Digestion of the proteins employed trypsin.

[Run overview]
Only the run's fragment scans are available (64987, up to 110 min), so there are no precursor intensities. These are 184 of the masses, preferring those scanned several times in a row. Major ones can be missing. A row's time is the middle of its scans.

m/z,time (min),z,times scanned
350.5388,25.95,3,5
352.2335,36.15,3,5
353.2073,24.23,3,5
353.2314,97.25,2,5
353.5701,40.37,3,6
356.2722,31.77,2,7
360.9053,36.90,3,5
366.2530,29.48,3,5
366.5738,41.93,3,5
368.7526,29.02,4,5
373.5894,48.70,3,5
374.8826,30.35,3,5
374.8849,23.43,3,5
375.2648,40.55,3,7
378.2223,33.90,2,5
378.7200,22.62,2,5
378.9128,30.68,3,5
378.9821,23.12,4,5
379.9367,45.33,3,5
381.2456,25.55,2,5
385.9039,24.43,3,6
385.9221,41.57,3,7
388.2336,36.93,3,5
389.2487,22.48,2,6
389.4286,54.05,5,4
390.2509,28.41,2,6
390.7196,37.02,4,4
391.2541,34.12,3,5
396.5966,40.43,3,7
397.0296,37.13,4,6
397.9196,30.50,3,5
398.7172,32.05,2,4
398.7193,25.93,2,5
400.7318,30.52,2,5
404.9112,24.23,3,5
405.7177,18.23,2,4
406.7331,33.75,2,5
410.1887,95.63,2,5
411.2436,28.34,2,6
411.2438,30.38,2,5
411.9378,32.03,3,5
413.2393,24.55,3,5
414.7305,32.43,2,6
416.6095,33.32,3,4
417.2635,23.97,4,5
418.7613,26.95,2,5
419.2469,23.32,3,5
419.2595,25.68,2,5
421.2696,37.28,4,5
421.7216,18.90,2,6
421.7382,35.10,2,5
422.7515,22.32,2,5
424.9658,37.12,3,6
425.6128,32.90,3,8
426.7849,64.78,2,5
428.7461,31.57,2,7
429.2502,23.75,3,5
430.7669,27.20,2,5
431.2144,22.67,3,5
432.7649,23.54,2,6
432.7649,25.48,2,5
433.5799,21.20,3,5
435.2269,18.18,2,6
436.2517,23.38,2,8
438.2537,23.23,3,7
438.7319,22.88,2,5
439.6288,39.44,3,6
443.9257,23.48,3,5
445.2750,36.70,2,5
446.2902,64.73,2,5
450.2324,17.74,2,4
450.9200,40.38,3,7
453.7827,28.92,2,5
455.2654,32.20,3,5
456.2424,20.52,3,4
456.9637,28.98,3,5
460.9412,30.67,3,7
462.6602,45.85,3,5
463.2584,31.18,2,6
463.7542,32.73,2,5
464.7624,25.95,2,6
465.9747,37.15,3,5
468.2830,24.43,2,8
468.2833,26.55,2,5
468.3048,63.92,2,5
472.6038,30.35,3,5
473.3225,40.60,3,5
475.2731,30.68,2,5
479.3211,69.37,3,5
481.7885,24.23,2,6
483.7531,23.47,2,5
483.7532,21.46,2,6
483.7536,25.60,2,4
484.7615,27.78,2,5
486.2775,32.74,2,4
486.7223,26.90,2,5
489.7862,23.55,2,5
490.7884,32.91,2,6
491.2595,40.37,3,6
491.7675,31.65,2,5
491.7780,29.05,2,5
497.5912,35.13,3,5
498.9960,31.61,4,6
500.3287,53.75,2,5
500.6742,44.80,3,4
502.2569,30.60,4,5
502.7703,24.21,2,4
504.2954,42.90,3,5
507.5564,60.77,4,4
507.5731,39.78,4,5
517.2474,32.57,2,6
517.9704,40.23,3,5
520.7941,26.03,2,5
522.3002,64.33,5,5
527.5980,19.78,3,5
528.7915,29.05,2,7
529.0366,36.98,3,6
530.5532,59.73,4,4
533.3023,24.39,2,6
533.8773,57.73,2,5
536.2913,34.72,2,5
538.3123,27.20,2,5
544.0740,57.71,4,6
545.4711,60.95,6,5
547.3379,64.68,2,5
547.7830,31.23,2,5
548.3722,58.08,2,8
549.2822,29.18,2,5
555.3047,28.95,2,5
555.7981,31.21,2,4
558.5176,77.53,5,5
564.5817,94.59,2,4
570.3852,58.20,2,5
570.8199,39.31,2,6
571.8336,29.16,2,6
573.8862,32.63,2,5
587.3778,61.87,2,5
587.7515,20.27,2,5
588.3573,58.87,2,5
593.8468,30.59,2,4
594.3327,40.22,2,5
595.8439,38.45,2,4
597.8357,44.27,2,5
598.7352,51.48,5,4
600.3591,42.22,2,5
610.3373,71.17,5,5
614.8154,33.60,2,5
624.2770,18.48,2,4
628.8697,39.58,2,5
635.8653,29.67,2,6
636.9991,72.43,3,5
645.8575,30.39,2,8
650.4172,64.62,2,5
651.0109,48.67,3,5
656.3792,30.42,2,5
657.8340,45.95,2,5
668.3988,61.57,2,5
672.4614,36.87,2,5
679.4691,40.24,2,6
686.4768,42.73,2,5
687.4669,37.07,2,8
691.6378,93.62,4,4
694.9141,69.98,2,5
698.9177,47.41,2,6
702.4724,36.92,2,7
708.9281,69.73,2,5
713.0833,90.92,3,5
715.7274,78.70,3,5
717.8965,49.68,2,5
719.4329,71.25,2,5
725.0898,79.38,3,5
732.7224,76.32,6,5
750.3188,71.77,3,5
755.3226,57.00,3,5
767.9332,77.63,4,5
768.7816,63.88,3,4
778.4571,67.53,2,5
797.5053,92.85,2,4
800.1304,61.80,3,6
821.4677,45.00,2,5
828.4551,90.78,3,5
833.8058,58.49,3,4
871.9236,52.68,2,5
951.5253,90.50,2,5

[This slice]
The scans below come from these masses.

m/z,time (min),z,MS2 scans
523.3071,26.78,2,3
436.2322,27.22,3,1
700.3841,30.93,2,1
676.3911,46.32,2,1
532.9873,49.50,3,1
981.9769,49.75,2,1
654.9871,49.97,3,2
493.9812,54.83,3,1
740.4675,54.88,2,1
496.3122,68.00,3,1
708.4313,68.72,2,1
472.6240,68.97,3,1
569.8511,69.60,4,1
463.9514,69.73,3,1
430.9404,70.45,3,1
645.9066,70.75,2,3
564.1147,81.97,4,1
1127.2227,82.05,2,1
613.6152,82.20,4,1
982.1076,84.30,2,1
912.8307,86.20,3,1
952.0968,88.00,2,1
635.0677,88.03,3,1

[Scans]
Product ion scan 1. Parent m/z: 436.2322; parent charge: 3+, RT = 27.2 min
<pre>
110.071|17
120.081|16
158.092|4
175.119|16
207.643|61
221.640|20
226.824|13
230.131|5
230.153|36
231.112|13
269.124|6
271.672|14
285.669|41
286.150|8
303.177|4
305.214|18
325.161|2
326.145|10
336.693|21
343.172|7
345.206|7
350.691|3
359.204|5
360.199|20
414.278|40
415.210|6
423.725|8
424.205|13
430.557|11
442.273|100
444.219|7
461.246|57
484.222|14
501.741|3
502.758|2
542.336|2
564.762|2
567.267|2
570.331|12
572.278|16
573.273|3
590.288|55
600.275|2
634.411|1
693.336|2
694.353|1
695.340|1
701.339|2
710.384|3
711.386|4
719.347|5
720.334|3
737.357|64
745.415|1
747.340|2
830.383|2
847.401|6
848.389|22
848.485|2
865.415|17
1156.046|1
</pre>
Assigned peaks: nothing assigned
Rank 1: not identified

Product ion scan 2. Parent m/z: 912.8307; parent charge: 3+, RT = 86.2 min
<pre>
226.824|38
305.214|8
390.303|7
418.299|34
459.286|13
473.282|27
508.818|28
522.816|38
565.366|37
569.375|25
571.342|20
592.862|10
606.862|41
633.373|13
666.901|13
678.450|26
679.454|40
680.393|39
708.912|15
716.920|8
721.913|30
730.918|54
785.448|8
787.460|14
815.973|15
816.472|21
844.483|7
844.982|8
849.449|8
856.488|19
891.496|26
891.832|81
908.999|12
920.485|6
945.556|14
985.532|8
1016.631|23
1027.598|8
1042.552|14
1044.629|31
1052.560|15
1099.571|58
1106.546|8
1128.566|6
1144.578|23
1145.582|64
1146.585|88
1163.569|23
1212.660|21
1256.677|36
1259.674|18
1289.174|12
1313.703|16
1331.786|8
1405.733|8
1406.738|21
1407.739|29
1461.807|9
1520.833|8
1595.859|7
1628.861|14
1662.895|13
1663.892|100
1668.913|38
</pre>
Assigned peaks:
* 633.37 = y5
* 849.45 = y7 +TD
* 920.49 = y8 +A
* 1106.55 = y10 +GE
* 1163.57 = y11 +G
* 418.30 = b1 +[TMTpro]-L
* 945.56 = b5
* 473.28 = b5++
* 1044.63 = b6 +V
* 522.82 = b6++
* 571.34 = b7++ +P
* 606.86 = b8++ +A
* 680.39 = b9++ +F
* 730.92 = b10++ +T
* 787.46 = b11++ +L
* 815.97 = b12++ +G
* 844.48 = b13++ +G
* 909.00 = b14++ +E
* 1052.56 = b17++ +ATD
* 569.38 = y5-CH4SO
* 785.45 = y7-CH4SO
* 856.49 = y8-CH4SO
* 985.53 = y9-CH4SO
* 1042.55 = y10-CH4SO
* 1099.57 = y11-CH4SO
* 1212.66 = y12-CH4SO
* 1313.70 = y13-CH4SO
* 1628.86 = y16-CH4SO
* 1027.60 = b6-NH3
* 721.91 = b10-H2O++
* 390.30 = a1
* 1016.63 = a6
* 891.50 = p-CH4SO+++
* 305.21 = cleaved tag
* 816.47 = b12++ iso1
* 844.98 = b13++ iso1
Rank 1: [TMTpro]-LRGWQVPAFTLGGEATDIVVM[Oxidation]R (99%)

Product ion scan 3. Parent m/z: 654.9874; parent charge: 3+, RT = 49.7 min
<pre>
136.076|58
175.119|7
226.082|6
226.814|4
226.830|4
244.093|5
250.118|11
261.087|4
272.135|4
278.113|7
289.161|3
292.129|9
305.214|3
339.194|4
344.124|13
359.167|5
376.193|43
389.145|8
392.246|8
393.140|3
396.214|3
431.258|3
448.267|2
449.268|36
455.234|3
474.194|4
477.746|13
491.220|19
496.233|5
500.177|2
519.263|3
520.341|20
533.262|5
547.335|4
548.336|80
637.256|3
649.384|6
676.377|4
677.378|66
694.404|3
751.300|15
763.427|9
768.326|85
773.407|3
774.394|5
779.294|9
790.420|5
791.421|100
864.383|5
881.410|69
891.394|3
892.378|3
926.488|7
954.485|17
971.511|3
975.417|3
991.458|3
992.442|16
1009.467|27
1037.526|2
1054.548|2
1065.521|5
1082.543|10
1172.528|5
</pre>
Assigned peaks:
* 175.12 = y1 +R
* 289.16 = y2 +N
* 376.19 = y3 +S
* 491.22 = y4 +D
* 768.33 = y6 +NY
* 881.41 = y7 +I
* 1009.47 = y8 +Q
* 1172.53 = y9 +Y
* 392.25 = b1 +[TMTpro]-S
* 449.27 = b2 +G
* 548.34 = b3 +V
* 677.38 = b4 +E
* 791.42 = b5 +N
* 954.49 = b6 +Y
* 1082.54 = b7 +Q
* 272.14 = y2-NH3
* 359.17 = y3-NH3
* 474.19 = y4-NH3
* 637.26 = y5-NH3
* 751.30 = y6-NH3
* 864.38 = y7-NH3
* 991.46 = y8-H2O
* 992.44 = y8-NH3
* 496.23 = y8-H2O++
* 431.26 = b2-H2O
* 773.41 = b5-H2O
* 774.39 = b5-NH3
* 1065.52 = b7-NH3
* 520.34 = a3
* 649.38 = a4
* 763.43 = a5
* 926.49 = a6
* 1054.55 = a7
* 226.08 = internal-EN-H2O
* 244.09 = internal-EN
* 250.12 = internal-NY-CO
* 278.11 = internal-NY
* 292.13 = internal-YQ
* 393.14 = internal-NYD
* 136.08 = Y immonium
* 305.21 = cleaved tag
Rank 1: [TMTpro]-SGVENYQINYDSNR (99%)

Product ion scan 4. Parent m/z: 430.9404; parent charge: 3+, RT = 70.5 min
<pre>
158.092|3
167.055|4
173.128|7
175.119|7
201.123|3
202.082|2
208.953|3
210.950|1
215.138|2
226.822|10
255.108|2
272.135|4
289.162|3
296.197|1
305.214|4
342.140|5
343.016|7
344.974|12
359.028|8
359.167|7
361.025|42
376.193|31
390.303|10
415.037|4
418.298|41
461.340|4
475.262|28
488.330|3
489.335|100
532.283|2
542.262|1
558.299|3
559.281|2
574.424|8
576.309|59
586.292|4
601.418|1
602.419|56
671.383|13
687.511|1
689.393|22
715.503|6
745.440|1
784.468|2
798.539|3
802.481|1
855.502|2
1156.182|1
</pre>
Assigned peaks:
* 175.12 = y1 +R
* 289.16 = y2 +N
* 376.19 = y3 +S
* 475.26 = y4 +V
* 576.31 = y5 +T
* 689.39 = y6 +L
* 802.48 = y7 +I
* 418.30 = b1 +[TMTpro]-I
* 489.34 = b2 +A
* 602.42 = b3 +I
* 715.50 = b4 +L
* 158.09 = y1-NH3
* 272.14 = y2-NH3
* 359.17 = y3-NH3
* 558.30 = y5-H2O
* 559.28 = y5-NH3
* 671.38 = y6-H2O
* 784.47 = y7-H2O
* 855.50 = y8-H2O
* 798.54 = b5-H2O
* 390.30 = a1
* 461.34 = a2
* 574.42 = a3
* 687.51 = a4
* 173.13 = internal-TV-CO
* 201.12 = internal-TV
* 202.08 = internal-SN
* 215.14 = internal-LT
* 305.21 = cleaved tag
Rank 1: [TMTpro]-IAILTVSNR (99%)

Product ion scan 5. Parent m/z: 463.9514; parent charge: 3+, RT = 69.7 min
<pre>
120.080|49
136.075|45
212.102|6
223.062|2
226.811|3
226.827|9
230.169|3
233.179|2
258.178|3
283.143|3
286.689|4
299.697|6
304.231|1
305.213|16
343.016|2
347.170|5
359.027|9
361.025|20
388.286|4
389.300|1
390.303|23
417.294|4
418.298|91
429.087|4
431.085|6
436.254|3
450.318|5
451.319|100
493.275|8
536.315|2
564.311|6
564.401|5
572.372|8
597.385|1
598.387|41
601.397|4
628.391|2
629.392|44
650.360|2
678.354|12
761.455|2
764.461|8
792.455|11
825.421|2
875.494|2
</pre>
Assigned peaks:
* 451.32 = y1 +K[TMTpro]
* 598.39 = y2 +F
* 299.70 = y2++
* 761.46 = y3 +Y
* 875.49 = y5 +GG
* 418.30 = b1 +[TMTpro]-I
* 572.37 = b3 +PG
* 629.39 = b4 +G
* 792.46 = b5 +Y
* 390.30 = a1
* 601.40 = a4
* 764.46 = a5
* 212.10 = internal-PGG
* 120.08 = F immonium
* 136.08 = Y immonium
* 305.21 = cleaved tag
Rank 1: [TMTpro]-IPGGYFK[TMTpro] (99%)

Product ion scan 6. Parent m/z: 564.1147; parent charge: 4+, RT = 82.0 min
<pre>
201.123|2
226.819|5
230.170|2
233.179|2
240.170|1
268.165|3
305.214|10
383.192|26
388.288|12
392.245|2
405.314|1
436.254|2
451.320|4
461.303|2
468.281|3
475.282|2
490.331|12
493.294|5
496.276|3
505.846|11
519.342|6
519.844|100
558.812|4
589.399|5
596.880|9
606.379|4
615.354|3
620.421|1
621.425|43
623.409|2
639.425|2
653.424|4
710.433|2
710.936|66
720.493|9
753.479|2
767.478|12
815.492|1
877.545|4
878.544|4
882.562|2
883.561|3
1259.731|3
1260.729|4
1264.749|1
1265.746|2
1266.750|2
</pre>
Assigned peaks:
* 621.43 = y3 +GK[TMTpro]I
* 720.49 = y4 +V
* 392.25 = b1 +[TMTpro]-S
* 493.29 = b2 +T
* 606.38 = b3 +L
* 519.84 = b4++ +K[TMTpro]
* 596.88 = b6++ +PG
* 653.42 = b7++ +L
* 710.94 = b8++ +D
* 767.48 = b9++ +L
* 475.28 = b2-H2O
* 268.17 = internal-PGL
* 383.19 = internal-PGLD
* 490.33 = internal-GK[TMTpro]
* 496.28 = internal-PGLDL
* 589.40 = internal-VGK[TMTpro]
* 305.21 = cleaved tag
Rank 1: [TMTpro]-STLK[TMTpro]PGLDLVGK[TMTpro]I (99%)

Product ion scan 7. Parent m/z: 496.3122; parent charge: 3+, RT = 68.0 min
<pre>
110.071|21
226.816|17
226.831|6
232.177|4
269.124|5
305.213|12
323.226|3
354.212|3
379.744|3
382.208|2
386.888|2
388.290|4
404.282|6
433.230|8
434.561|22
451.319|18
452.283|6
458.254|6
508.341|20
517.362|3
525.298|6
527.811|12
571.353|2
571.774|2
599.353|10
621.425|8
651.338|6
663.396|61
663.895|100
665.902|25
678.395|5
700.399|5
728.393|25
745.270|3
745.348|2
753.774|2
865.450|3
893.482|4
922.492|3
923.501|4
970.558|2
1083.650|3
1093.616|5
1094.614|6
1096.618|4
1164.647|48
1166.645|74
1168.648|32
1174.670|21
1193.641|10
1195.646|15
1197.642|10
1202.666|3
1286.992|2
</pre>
Assigned peaks: nothing assigned
Rank 1: unassigned

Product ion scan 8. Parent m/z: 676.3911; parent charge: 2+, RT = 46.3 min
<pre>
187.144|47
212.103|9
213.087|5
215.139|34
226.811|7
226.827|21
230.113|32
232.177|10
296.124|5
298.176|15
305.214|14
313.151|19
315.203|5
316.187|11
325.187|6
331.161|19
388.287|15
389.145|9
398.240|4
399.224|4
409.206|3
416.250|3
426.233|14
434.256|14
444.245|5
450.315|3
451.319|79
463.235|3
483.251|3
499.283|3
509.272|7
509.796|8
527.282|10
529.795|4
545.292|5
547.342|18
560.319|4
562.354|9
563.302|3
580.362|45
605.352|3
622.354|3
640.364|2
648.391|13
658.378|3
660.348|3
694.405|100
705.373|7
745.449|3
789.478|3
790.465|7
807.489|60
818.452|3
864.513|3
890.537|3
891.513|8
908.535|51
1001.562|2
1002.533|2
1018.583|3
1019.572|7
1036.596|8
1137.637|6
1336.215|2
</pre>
Assigned peaks:
* 451.32 = y1 +K[TMTpro]
* 580.36 = y2 +E
* 694.41 = y3 +N
* 807.49 = y4 +L
* 908.54 = y5 +T
* 1036.60 = y6 +Q
* 1137.64 = y7 +T
* 215.14 = b2 +TL
* 316.19 = b3 +T
* 444.25 = b4 +Q
* 545.29 = b5 +T
* 658.38 = b6 +L
* 562.35 = y2-H2O
* 789.48 = y4-H2O
* 790.47 = y4-NH3
* 891.51 = y5-NH3
* 1018.58 = y6-H2O
* 1019.57 = y6-NH3
* 509.80 = y6-H2O++
* 560.32 = y7-H2O++
* 298.18 = b3-H2O
* 426.23 = b4-H2O
* 527.28 = b5-H2O
* 640.36 = b6-H2O
* 187.14 = a2
* 416.25 = a4
* 212.10 = internal-TQ-H2O
* 230.11 = internal-TQ
* 313.15 = internal-TQT-H2O
* 331.16 = internal-TQT
* 305.21 = cleaved tag
Rank 1: TLTQTLNEK[TMTpro] (99%)

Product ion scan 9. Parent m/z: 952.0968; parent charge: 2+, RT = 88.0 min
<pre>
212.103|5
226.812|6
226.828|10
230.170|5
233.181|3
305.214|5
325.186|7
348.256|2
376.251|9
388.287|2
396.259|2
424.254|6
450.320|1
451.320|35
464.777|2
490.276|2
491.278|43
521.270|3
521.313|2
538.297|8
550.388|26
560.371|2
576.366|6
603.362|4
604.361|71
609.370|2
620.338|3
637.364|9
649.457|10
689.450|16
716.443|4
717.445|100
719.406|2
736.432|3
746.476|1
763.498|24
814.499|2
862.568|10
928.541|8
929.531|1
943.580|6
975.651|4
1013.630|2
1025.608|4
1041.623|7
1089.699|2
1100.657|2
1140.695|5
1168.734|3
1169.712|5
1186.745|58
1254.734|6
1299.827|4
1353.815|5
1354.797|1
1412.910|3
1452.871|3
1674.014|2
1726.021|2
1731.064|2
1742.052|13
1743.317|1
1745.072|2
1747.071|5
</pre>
Assigned peaks:
* 451.32 = y1 +K[TMTpro]
* 550.39 = y2 +V
* 649.46 = y3 +V
* 763.50 = y4 +N
* 862.57 = y5 +V
* 975.65 = y6 +L
* 1089.70 = y7 +N
* 1186.75 = y8 +P
* 1299.83 = y9 +I
* 1412.91 = y10 +L
* 376.25 = b1 +[TMTpro]-A
* 491.28 = b2 +D
* 604.36 = b3 +L
* 717.45 = b4 +I
* 814.50 = b5 +P
* 928.54 = b6 +N
* 1041.62 = b7 +L
* 1140.70 = b8 +V
* 1254.73 = b9 +N
* 1353.82 = b10 +V
* 1452.87 = b11 +V
* 746.48 = y4-NH3
* 1169.71 = y8-NH3
* 348.26 = a1
* 576.37 = a3
* 689.45 = a4
* 1013.63 = a7
* 943.58 = p-NH3++
* 212.10 = internal-PN
* 325.19 = internal-IPN
* 424.25 = internal-PNLV
* 538.30 = internal-PNLVN
* 637.36 = internal-PNLVNV
* 305.21 = cleaved tag
Rank 1: [TMTpro]-ADLIPNLVNVVK[TMTpro] (99%)

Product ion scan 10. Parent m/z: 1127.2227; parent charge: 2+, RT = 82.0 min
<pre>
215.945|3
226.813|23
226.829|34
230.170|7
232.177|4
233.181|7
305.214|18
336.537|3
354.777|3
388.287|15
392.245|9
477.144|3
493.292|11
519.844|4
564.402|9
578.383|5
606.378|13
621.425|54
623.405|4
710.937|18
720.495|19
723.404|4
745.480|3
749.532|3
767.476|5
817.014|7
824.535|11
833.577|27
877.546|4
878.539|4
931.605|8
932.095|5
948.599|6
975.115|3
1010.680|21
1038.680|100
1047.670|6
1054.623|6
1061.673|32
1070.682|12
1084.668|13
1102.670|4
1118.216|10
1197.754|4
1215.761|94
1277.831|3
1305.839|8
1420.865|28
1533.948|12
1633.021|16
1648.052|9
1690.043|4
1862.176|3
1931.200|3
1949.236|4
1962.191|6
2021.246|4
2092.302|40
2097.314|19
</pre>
Same neutral mass as scan 6, in a different charge state and at about the same time. Shared peaks include scan 6's b1, b2, b3, b8++, b9++, y3 and y4.
Assigned peaks:
* 564.40 = y2 +K[TMTpro]I
* 621.43 = y3 +G
* 720.50 = y4 +V
* 833.58 = y5 +L
* 948.60 = y6 +D
* 1061.67 = y7 +L
* 1215.76 = y9 +PG
* 1648.05 = y10 +K[TMTpro]
* 824.54 = y10++
* 1862.18 = y12 +TL
* 931.61 = y12++
* 392.25 = b1 +[TMTpro]-S
* 493.29 = b2 +T
* 606.38 = b3 +L
* 1038.68 = b4 +K[TMTpro]
* 1305.84 = b7 +PGL
* 1420.87 = b8 +D
* 710.94 = b8++
* 1533.95 = b9 +L
* 767.48 = b9++
* 1633.02 = b10 +V
* 817.01 = b10++
* 1690.04 = b11 +G
* 1197.75 = y9-H2O
* 578.38 = a3
* 1010.68 = a4
* 1118.22 = p-H2O++
* 305.21 = cleaved tag
Rank 1: [TMTpro]-STLK[TMTpro]PGLDLVGK[TMTpro]I (99%)

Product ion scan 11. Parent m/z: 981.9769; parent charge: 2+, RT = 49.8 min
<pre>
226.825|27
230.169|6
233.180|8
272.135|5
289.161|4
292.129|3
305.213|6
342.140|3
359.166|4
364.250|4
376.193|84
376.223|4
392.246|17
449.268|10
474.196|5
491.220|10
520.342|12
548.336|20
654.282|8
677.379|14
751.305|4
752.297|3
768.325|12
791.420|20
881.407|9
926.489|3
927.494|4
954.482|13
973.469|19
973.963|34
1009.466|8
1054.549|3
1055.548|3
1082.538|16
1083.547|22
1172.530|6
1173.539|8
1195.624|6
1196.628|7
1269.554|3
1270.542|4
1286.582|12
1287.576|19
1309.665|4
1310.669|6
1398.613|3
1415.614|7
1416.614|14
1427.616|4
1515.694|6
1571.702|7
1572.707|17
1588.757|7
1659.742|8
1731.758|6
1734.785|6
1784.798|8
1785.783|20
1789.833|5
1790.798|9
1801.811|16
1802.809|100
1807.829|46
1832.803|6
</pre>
The same neutral mass as scan 3, at another charge and at about the same time. The peaks in common include scan 3's b7, y2, y3, y4, y6, y7, y8 and y9.
Assigned peaks:
* 289.16 = y2 +NR
* 376.19 = y3 +S
* 491.22 = y4 +D
* 654.28 = y5 +Y
* 768.33 = y6 +N
* 881.41 = y7 +I
* 1009.47 = y8 +Q
* 1172.53 = y9 +Y
* 1286.58 = y10 +N
* 1415.61 = y11 +E
* 1571.70 = y13 +GV
* 392.25 = b1 +[TMTpro]-S
* 449.27 = b2 +G
* 548.34 = b3 +V
* 677.38 = b4 +E
* 791.42 = b5 +N
* 954.48 = b6 +Y
* 1082.54 = b7 +Q
* 1195.62 = b8 +I
* 1309.67 = b9 +N
* 272.14 = y2-NH3
* 359.17 = y3-NH3
* 474.20 = y4-NH3
* 751.31 = y6-NH3
* 1269.55 = y10-NH3
* 364.25 = a1
* 520.34 = a3
* 926.49 = a6
* 1054.55 = a7
* 973.47 = p-NH3++
* 292.13 = internal-YQ
* 305.21 = cleaved tag
* 973.96 = p-NH3++ iso1
* 1055.55 = a7 iso1
* 1173.54 = y9 iso1
* 1196.63 = b8 iso1
* 1310.67 = b9 iso1
Rank 1: [TMTpro]-SGVENYQINYDSNR (99%)

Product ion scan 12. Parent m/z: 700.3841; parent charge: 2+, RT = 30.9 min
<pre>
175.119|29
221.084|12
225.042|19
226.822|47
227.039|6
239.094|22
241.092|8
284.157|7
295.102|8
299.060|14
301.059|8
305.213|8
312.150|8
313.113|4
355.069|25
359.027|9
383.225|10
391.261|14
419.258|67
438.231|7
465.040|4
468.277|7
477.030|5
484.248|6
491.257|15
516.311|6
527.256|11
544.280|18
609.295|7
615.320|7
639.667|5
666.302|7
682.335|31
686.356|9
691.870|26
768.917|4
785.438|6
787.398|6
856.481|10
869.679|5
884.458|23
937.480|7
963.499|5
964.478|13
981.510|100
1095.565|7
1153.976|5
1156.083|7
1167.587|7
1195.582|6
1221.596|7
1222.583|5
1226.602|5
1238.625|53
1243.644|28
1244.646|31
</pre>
Assigned peaks:
* 175.12 = y1 +R
* 544.28 = y5
* 615.32 = y6 +A
* 686.36 = y7 +A
* 787.40 = y8 +T
* 884.46 = y9 +P
* 981.51 = y10 +P
* 491.26 = y10++
* 419.26 = b1 +[TMTpro]-N
* 516.31 = b2 +P
* 785.44 = b5 +PTA
* 856.48 = b6 +A
* 527.26 = y5-NH3
* 963.50 = y10-H2O
* 964.48 = y10-NH3
* 391.26 = a1
* 691.87 = p-NH3++
* 438.23 = internal-PPTAA
* 305.21 = cleaved tag
Rank 1: [TMTpro]-NPPTAAPGNTR (99%)

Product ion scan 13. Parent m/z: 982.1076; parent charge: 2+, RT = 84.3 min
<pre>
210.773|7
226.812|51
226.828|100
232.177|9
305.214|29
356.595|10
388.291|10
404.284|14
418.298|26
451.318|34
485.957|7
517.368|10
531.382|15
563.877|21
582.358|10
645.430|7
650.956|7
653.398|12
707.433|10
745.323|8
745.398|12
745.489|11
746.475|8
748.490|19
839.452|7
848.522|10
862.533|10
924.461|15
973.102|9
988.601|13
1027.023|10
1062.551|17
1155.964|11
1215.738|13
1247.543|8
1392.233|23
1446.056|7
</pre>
Assigned peaks:
* 451.32 = y1 +K[TMTpro]
* 748.49 = y4 +PLS
* 862.53 = y5 +N
* 404.28 = b1 +[TMTpro]-V
* 517.37 = b2 +I
* 645.43 = b3 +Q
* 746.48 = b4 +T
* 988.60 = b6 +EL
* 1215.74 = b8 +LN
* 973.10 = p-H2O++
* 305.21 = cleaved tag
Rank 1: [TMTpro]-VIQTELLNPLSK[TMTpro] (99%)

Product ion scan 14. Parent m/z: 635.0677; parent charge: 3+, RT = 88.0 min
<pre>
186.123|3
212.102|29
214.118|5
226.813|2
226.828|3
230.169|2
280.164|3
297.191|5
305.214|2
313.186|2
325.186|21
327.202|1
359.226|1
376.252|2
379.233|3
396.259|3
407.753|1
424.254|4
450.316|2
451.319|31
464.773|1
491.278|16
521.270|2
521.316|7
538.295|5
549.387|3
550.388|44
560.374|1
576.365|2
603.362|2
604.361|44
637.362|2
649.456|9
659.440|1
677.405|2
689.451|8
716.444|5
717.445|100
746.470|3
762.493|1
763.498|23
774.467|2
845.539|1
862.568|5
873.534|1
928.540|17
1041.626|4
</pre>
The same neutral mass as scan 9, at another charge and at about the same time. The peaks in common include that scan's b4, b6, b7, y1, y2, y3, y4 and y5.
Assigned peaks:
* 451.32 = y1 +K[TMTpro]
* 550.39 = y2 +V
* 649.46 = y3 +V
* 763.50 = y4 +N
* 862.57 = y5 +V
* 376.25 = b1 +[TMTpro]-A
* 491.28 = b2 +D
* 604.36 = b3 +L
* 717.45 = b4 +I
* 928.54 = b6 +PN
* 1041.63 = b7 +L
* 746.47 = y4-NH3
* 845.54 = y5-NH3
* 576.37 = a3
* 689.45 = a4
* 186.12 = internal-VN-CO
* 212.10 = internal-PN
* 214.12 = internal-VN
* 313.19 = internal-VNV
* 325.19 = internal-IPN
* 327.20 = internal-NLV
* 424.25 = internal-PNLV
* 538.30 = internal-PNLVN
* 637.36 = internal-PNLVNV
* 305.21 = cleaved tag
Rank 1: [TMTpro]-ADLIPNLVNVVK[TMTpro] (99%)

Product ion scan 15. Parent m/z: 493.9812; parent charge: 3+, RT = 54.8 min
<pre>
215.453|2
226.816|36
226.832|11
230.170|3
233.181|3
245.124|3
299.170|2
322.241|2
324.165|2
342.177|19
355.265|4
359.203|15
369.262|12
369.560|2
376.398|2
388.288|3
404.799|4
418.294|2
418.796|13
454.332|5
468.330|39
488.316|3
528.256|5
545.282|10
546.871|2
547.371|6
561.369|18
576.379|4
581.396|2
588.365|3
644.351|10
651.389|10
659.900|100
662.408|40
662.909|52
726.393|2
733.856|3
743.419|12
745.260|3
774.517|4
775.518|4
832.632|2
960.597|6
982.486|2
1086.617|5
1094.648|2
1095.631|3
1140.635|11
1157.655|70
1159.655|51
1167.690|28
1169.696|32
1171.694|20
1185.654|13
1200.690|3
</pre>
Assigned peaks:
* 359.20 = y3 +PSR
* 545.28 = y4 +W
* 644.35 = y5 +V
* 743.42 = y6 +V
* 369.26 = b1++ +[TMTpro]-K[TMTpro]
* 418.80 = b2++ +V
* 468.33 = b3++ +V
* 561.37 = b4++ +W
* 245.12 = y2-NH3
* 342.18 = y3-NH3
* 528.26 = y4-NH3
* 726.39 = y6-NH3
Rank 1: [TMTpro]-K[TMTpro]VVWPSR (98%)

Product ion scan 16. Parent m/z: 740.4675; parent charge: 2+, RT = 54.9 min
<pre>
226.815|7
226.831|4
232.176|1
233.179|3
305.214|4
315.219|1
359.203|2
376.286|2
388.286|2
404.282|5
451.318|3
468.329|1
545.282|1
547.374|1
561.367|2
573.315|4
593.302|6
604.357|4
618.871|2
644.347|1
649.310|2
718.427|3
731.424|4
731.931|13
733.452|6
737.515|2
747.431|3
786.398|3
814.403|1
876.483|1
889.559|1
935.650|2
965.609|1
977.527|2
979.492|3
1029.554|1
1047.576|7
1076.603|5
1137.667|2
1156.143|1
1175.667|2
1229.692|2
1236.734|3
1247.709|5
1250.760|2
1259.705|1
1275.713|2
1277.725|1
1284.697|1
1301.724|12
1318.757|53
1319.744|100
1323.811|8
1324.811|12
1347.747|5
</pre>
Same neutral mass as scan 15, in a different charge state and at about the same time. Shared peaks include scan 15's b4++, y3, y4 and y5.
Assigned peaks:
* 359.20 = y3 +PSR
* 545.28 = y4 +W
* 644.35 = y5 +V
* 737.52 = b1 +[TMTpro]-K[TMTpro]
* 935.65 = b3 +VV
* 561.37 = b4++ +W
* 305.21 = cleaved tag
Rank 1: [TMTpro]-K[TMTpro]VVWPSR (90%)

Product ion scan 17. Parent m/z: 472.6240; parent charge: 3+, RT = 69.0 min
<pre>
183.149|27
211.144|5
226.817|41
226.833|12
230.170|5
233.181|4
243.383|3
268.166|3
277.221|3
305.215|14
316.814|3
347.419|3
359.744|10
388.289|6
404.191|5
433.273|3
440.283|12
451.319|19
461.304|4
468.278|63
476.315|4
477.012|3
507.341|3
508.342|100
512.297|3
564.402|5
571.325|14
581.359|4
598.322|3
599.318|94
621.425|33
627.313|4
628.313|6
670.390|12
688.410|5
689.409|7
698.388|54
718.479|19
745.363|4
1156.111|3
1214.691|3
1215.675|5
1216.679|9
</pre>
Assigned peaks:
* 451.32 = y1 +K[TMTpro]
* 508.34 = y2 +G
* 621.43 = y3 +I
* 718.48 = y4 +P
* 359.74 = y4++
* 468.28 = b1 +[TMTpro]-Y
* 599.32 = b2 +M
* 698.39 = b3 +V
* 440.28 = a1
* 571.33 = a2
* 670.39 = a3
* 183.15 = internal-PI-CO
* 211.14 = internal-PI
* 268.17 = internal-PIG
* 305.22 = cleaved tag
Rank 1: [TMTpro]-YMVPIGK[TMTpro] (99%)

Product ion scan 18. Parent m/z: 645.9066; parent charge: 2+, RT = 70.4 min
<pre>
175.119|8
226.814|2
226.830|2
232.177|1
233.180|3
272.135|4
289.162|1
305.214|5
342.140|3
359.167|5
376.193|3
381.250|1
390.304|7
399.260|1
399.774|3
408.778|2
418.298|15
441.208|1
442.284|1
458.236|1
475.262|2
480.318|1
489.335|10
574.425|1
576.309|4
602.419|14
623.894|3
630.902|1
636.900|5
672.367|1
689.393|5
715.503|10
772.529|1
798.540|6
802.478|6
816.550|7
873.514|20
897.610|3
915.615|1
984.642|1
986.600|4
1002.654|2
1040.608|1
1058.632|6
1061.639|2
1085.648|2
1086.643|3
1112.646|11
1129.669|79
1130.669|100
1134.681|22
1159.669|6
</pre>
The same neutral mass as scan 4, at another charge and at about the same time. Recurring here: that scan's b4, y1, y2, y3, y4, y5, y6 and y7.
Assigned peaks:
* 175.12 = y1 +R
* 289.16 = y2 +N
* 376.19 = y3 +S
* 475.26 = y4 +V
* 576.31 = y5 +T
* 689.39 = y6 +L
* 802.48 = y7 +I
* 873.51 = y8 +A
* 418.30 = b1 +[TMTpro]-I
* 489.34 = b2 +A
* 602.42 = b3 +I
* 715.50 = b4 +L
* 816.55 = b5 +T
* 915.62 = b6 +V
* 1002.65 = b7 +S
* 272.14 = y2-NH3
* 359.17 = y3-NH3
* 458.24 = y4-NH3
* 672.37 = y6-NH3
* 798.54 = b5-H2O
* 897.61 = b6-H2O
* 984.64 = b7-H2O
* 390.30 = a1
* 574.43 = a3
* 636.90 = p-H2O++
* 399.26 = internal-AILT
* 305.21 = cleaved tag
Rank 1: [TMTpro]-IAILTVSNR (99%)

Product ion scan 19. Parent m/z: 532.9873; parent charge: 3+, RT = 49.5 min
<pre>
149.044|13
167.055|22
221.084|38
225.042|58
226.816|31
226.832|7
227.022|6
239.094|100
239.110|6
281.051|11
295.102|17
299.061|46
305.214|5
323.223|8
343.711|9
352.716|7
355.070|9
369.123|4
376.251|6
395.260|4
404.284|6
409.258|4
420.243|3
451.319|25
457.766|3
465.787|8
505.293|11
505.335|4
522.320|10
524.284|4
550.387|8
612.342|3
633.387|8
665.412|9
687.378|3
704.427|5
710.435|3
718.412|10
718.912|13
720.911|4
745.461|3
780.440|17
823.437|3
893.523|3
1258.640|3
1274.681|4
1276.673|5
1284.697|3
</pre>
Assigned peaks:
* 451.32 = y1 +K[TMTpro]
* 550.39 = y2 +V
* 665.41 = y3 +D
* 780.44 = y4 +D
* 893.52 = y5 +L
* 633.39 = b3 +AEK[TMTpro]
* 704.43 = b4 +A
* 352.72 = b4++
* 409.26 = b5++ +L
* 524.28 = b7++ +DD
* 343.71 = b4-H2O++
* 457.77 = b6-H2O++
* 305.21 = cleaved tag
Rank 1: AEK[TMTpro]ALDDVK[TMTpro] (99%)

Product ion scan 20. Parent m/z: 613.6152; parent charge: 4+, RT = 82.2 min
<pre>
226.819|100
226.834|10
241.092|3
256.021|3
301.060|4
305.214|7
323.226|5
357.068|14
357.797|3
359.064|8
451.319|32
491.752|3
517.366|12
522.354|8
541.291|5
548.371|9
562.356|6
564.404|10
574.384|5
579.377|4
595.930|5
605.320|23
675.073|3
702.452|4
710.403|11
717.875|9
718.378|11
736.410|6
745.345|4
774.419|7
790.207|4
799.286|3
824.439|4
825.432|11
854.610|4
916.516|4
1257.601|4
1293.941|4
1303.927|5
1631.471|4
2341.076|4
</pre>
Assigned peaks:
* 451.32 = y1 +K[TMTpro]
* 579.38 = y2 +Q
* 541.29 = b6++
* 605.32 = b7++ +Q
* 717.88 = b9++ +PQ
* 774.42 = b10++ +L
* 562.36 = y2-NH3
* 305.21 = cleaved tag
* 718.38 = b9++ iso1
Rank 1: [TMTpro]-RFNMEVQPQLVLLQK[TMTpro] (99%)

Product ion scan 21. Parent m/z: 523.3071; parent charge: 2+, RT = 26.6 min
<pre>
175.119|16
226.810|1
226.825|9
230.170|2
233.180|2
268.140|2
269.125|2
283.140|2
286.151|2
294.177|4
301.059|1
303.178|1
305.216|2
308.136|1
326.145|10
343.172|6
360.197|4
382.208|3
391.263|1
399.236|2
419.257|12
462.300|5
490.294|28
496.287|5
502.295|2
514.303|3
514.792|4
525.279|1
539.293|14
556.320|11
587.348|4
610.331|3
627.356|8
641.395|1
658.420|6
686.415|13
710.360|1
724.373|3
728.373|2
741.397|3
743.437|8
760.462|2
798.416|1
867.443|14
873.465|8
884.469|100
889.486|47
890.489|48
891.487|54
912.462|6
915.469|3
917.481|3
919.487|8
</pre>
Assigned peaks:
* 175.12 = y1 +R
* 303.18 = y2 +Q
* 360.20 = y3 +G
* 556.32 = y5 +PV
* 627.36 = y6 +A
* 419.26 = b1 +[TMTpro]-N
* 490.29 = b2 +A
* 587.35 = b3 +P
* 686.42 = b4 +V
* 743.44 = b5 +G
* 286.15 = y2-NH3
* 343.17 = y3-NH3
* 539.29 = y5-NH3
* 610.33 = y6-NH3
* 391.26 = a1
* 462.30 = a2
* 658.42 = a4
* 514.30 = p-H2O++
* 514.79 = p-NH3++
* 382.21 = internal-PVGQ
* 305.22 = cleaved tag
Rank 1: [TMTpro]-NAPVGQR (99%)

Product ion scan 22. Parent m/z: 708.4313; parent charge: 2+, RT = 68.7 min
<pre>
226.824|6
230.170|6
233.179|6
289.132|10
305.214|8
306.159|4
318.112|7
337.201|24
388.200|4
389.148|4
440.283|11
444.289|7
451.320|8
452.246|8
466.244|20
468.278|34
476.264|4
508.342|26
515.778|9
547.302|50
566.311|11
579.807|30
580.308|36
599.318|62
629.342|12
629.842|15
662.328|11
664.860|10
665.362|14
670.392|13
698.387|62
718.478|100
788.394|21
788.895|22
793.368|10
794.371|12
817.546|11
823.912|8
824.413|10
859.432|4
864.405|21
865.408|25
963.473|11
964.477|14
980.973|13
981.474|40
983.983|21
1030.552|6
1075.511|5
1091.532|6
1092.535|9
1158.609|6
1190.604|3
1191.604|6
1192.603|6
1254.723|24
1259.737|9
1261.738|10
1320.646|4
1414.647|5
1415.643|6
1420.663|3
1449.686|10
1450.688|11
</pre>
The same neutral mass as scan 17, at another charge and at about the same time. Shared peaks include scan 17's b1, b2, b3, y1, y2 and y4.
Assigned peaks:
* 451.32 = y1 +K[TMTpro]
* 508.34 = y2 +G
* 718.48 = y4 +PI
* 817.55 = y5 +V
* 468.28 = b1 +[TMTpro]-Y
* 599.32 = b2 +M
* 698.39 = b3 +V
* 440.28 = a1
* 670.39 = a3
* 305.21 = cleaved tag
Rank 1: [TMTpro]-YMVPIGK[TMTpro] (90%)
Another precursor seems to contribute: [TMTpro]-RPDEEVQVAMDAAVMR, charge 3, m/z 707.70; its peaks: y2 306.16, y4 476.26, y5 547.30, y6 662.33, y7 793.37, y8 864.41, y9 963.47, b6 1030.55, y10 1091.53, b7 1158.61, y11 1190.60

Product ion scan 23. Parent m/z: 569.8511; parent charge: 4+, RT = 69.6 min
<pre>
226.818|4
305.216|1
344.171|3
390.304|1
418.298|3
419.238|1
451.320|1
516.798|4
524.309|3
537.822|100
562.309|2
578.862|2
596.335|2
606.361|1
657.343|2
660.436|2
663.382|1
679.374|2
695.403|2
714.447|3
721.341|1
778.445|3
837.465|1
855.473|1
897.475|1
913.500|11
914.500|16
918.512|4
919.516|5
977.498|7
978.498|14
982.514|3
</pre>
Assigned peaks:
* 451.32 = y1 +K[TMTpro]
* 578.86 = y5++
* 596.34 = b2 +[TMTpro]-QY
* 695.40 = b3 +V
* 305.22 = cleaved tag
Rank 1: [TMTpro]-QYVVNLVSADK[TMTpro]K[TMTpro] (90%)

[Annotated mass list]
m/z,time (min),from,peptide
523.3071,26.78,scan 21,[TMTpro]-NAPVGQR
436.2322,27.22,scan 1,unassigned
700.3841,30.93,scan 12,[TMTpro]-NPPTAAPGNTR
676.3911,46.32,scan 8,TLTQTLNEK[TMTpro]
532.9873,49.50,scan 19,AEK[TMTpro]ALDDVK[TMTpro]
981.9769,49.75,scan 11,[TMTpro]-SGVENYQINYDSNR
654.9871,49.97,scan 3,[TMTpro]-SGVENYQINYDSNR
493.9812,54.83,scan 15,[TMTpro]-K[TMTpro]VVWPSR
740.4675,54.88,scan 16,[TMTpro]-K[TMTpro]VVWPSR
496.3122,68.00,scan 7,unassigned
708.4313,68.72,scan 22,[TMTpro]-YMVPIGK[TMTpro]
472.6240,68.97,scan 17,[TMTpro]-YMVPIGK[TMTpro]
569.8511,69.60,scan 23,[TMTpro]-QYVVNLVSADK[TMTpro]K[TMTpro]
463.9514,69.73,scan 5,[TMTpro]-IPGGYFK[TMTpro]
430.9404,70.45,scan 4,[TMTpro]-IAILTVSNR
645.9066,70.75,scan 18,[TMTpro]-IAILTVSNR
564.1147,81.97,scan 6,[TMTpro]-STLK[TMTpro]PGLDLVGK[TMTpro]I
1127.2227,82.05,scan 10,[TMTpro]-STLK[TMTpro]PGLDLVGK[TMTpro]I
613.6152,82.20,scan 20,[TMTpro]-RFNMEVQPQLVLLQK[TMTpro]
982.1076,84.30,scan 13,[TMTpro]-VIQTELLNPLSK[TMTpro]
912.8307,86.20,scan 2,[TMTpro]-LRGWQVPAFTLGGEATDIVVM[Oxidation]R
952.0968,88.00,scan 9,[TMTpro]-ADLIPNLVNVVK[TMTpro]
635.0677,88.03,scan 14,[TMTpro]-ADLIPNLVNVVK[TMTpro]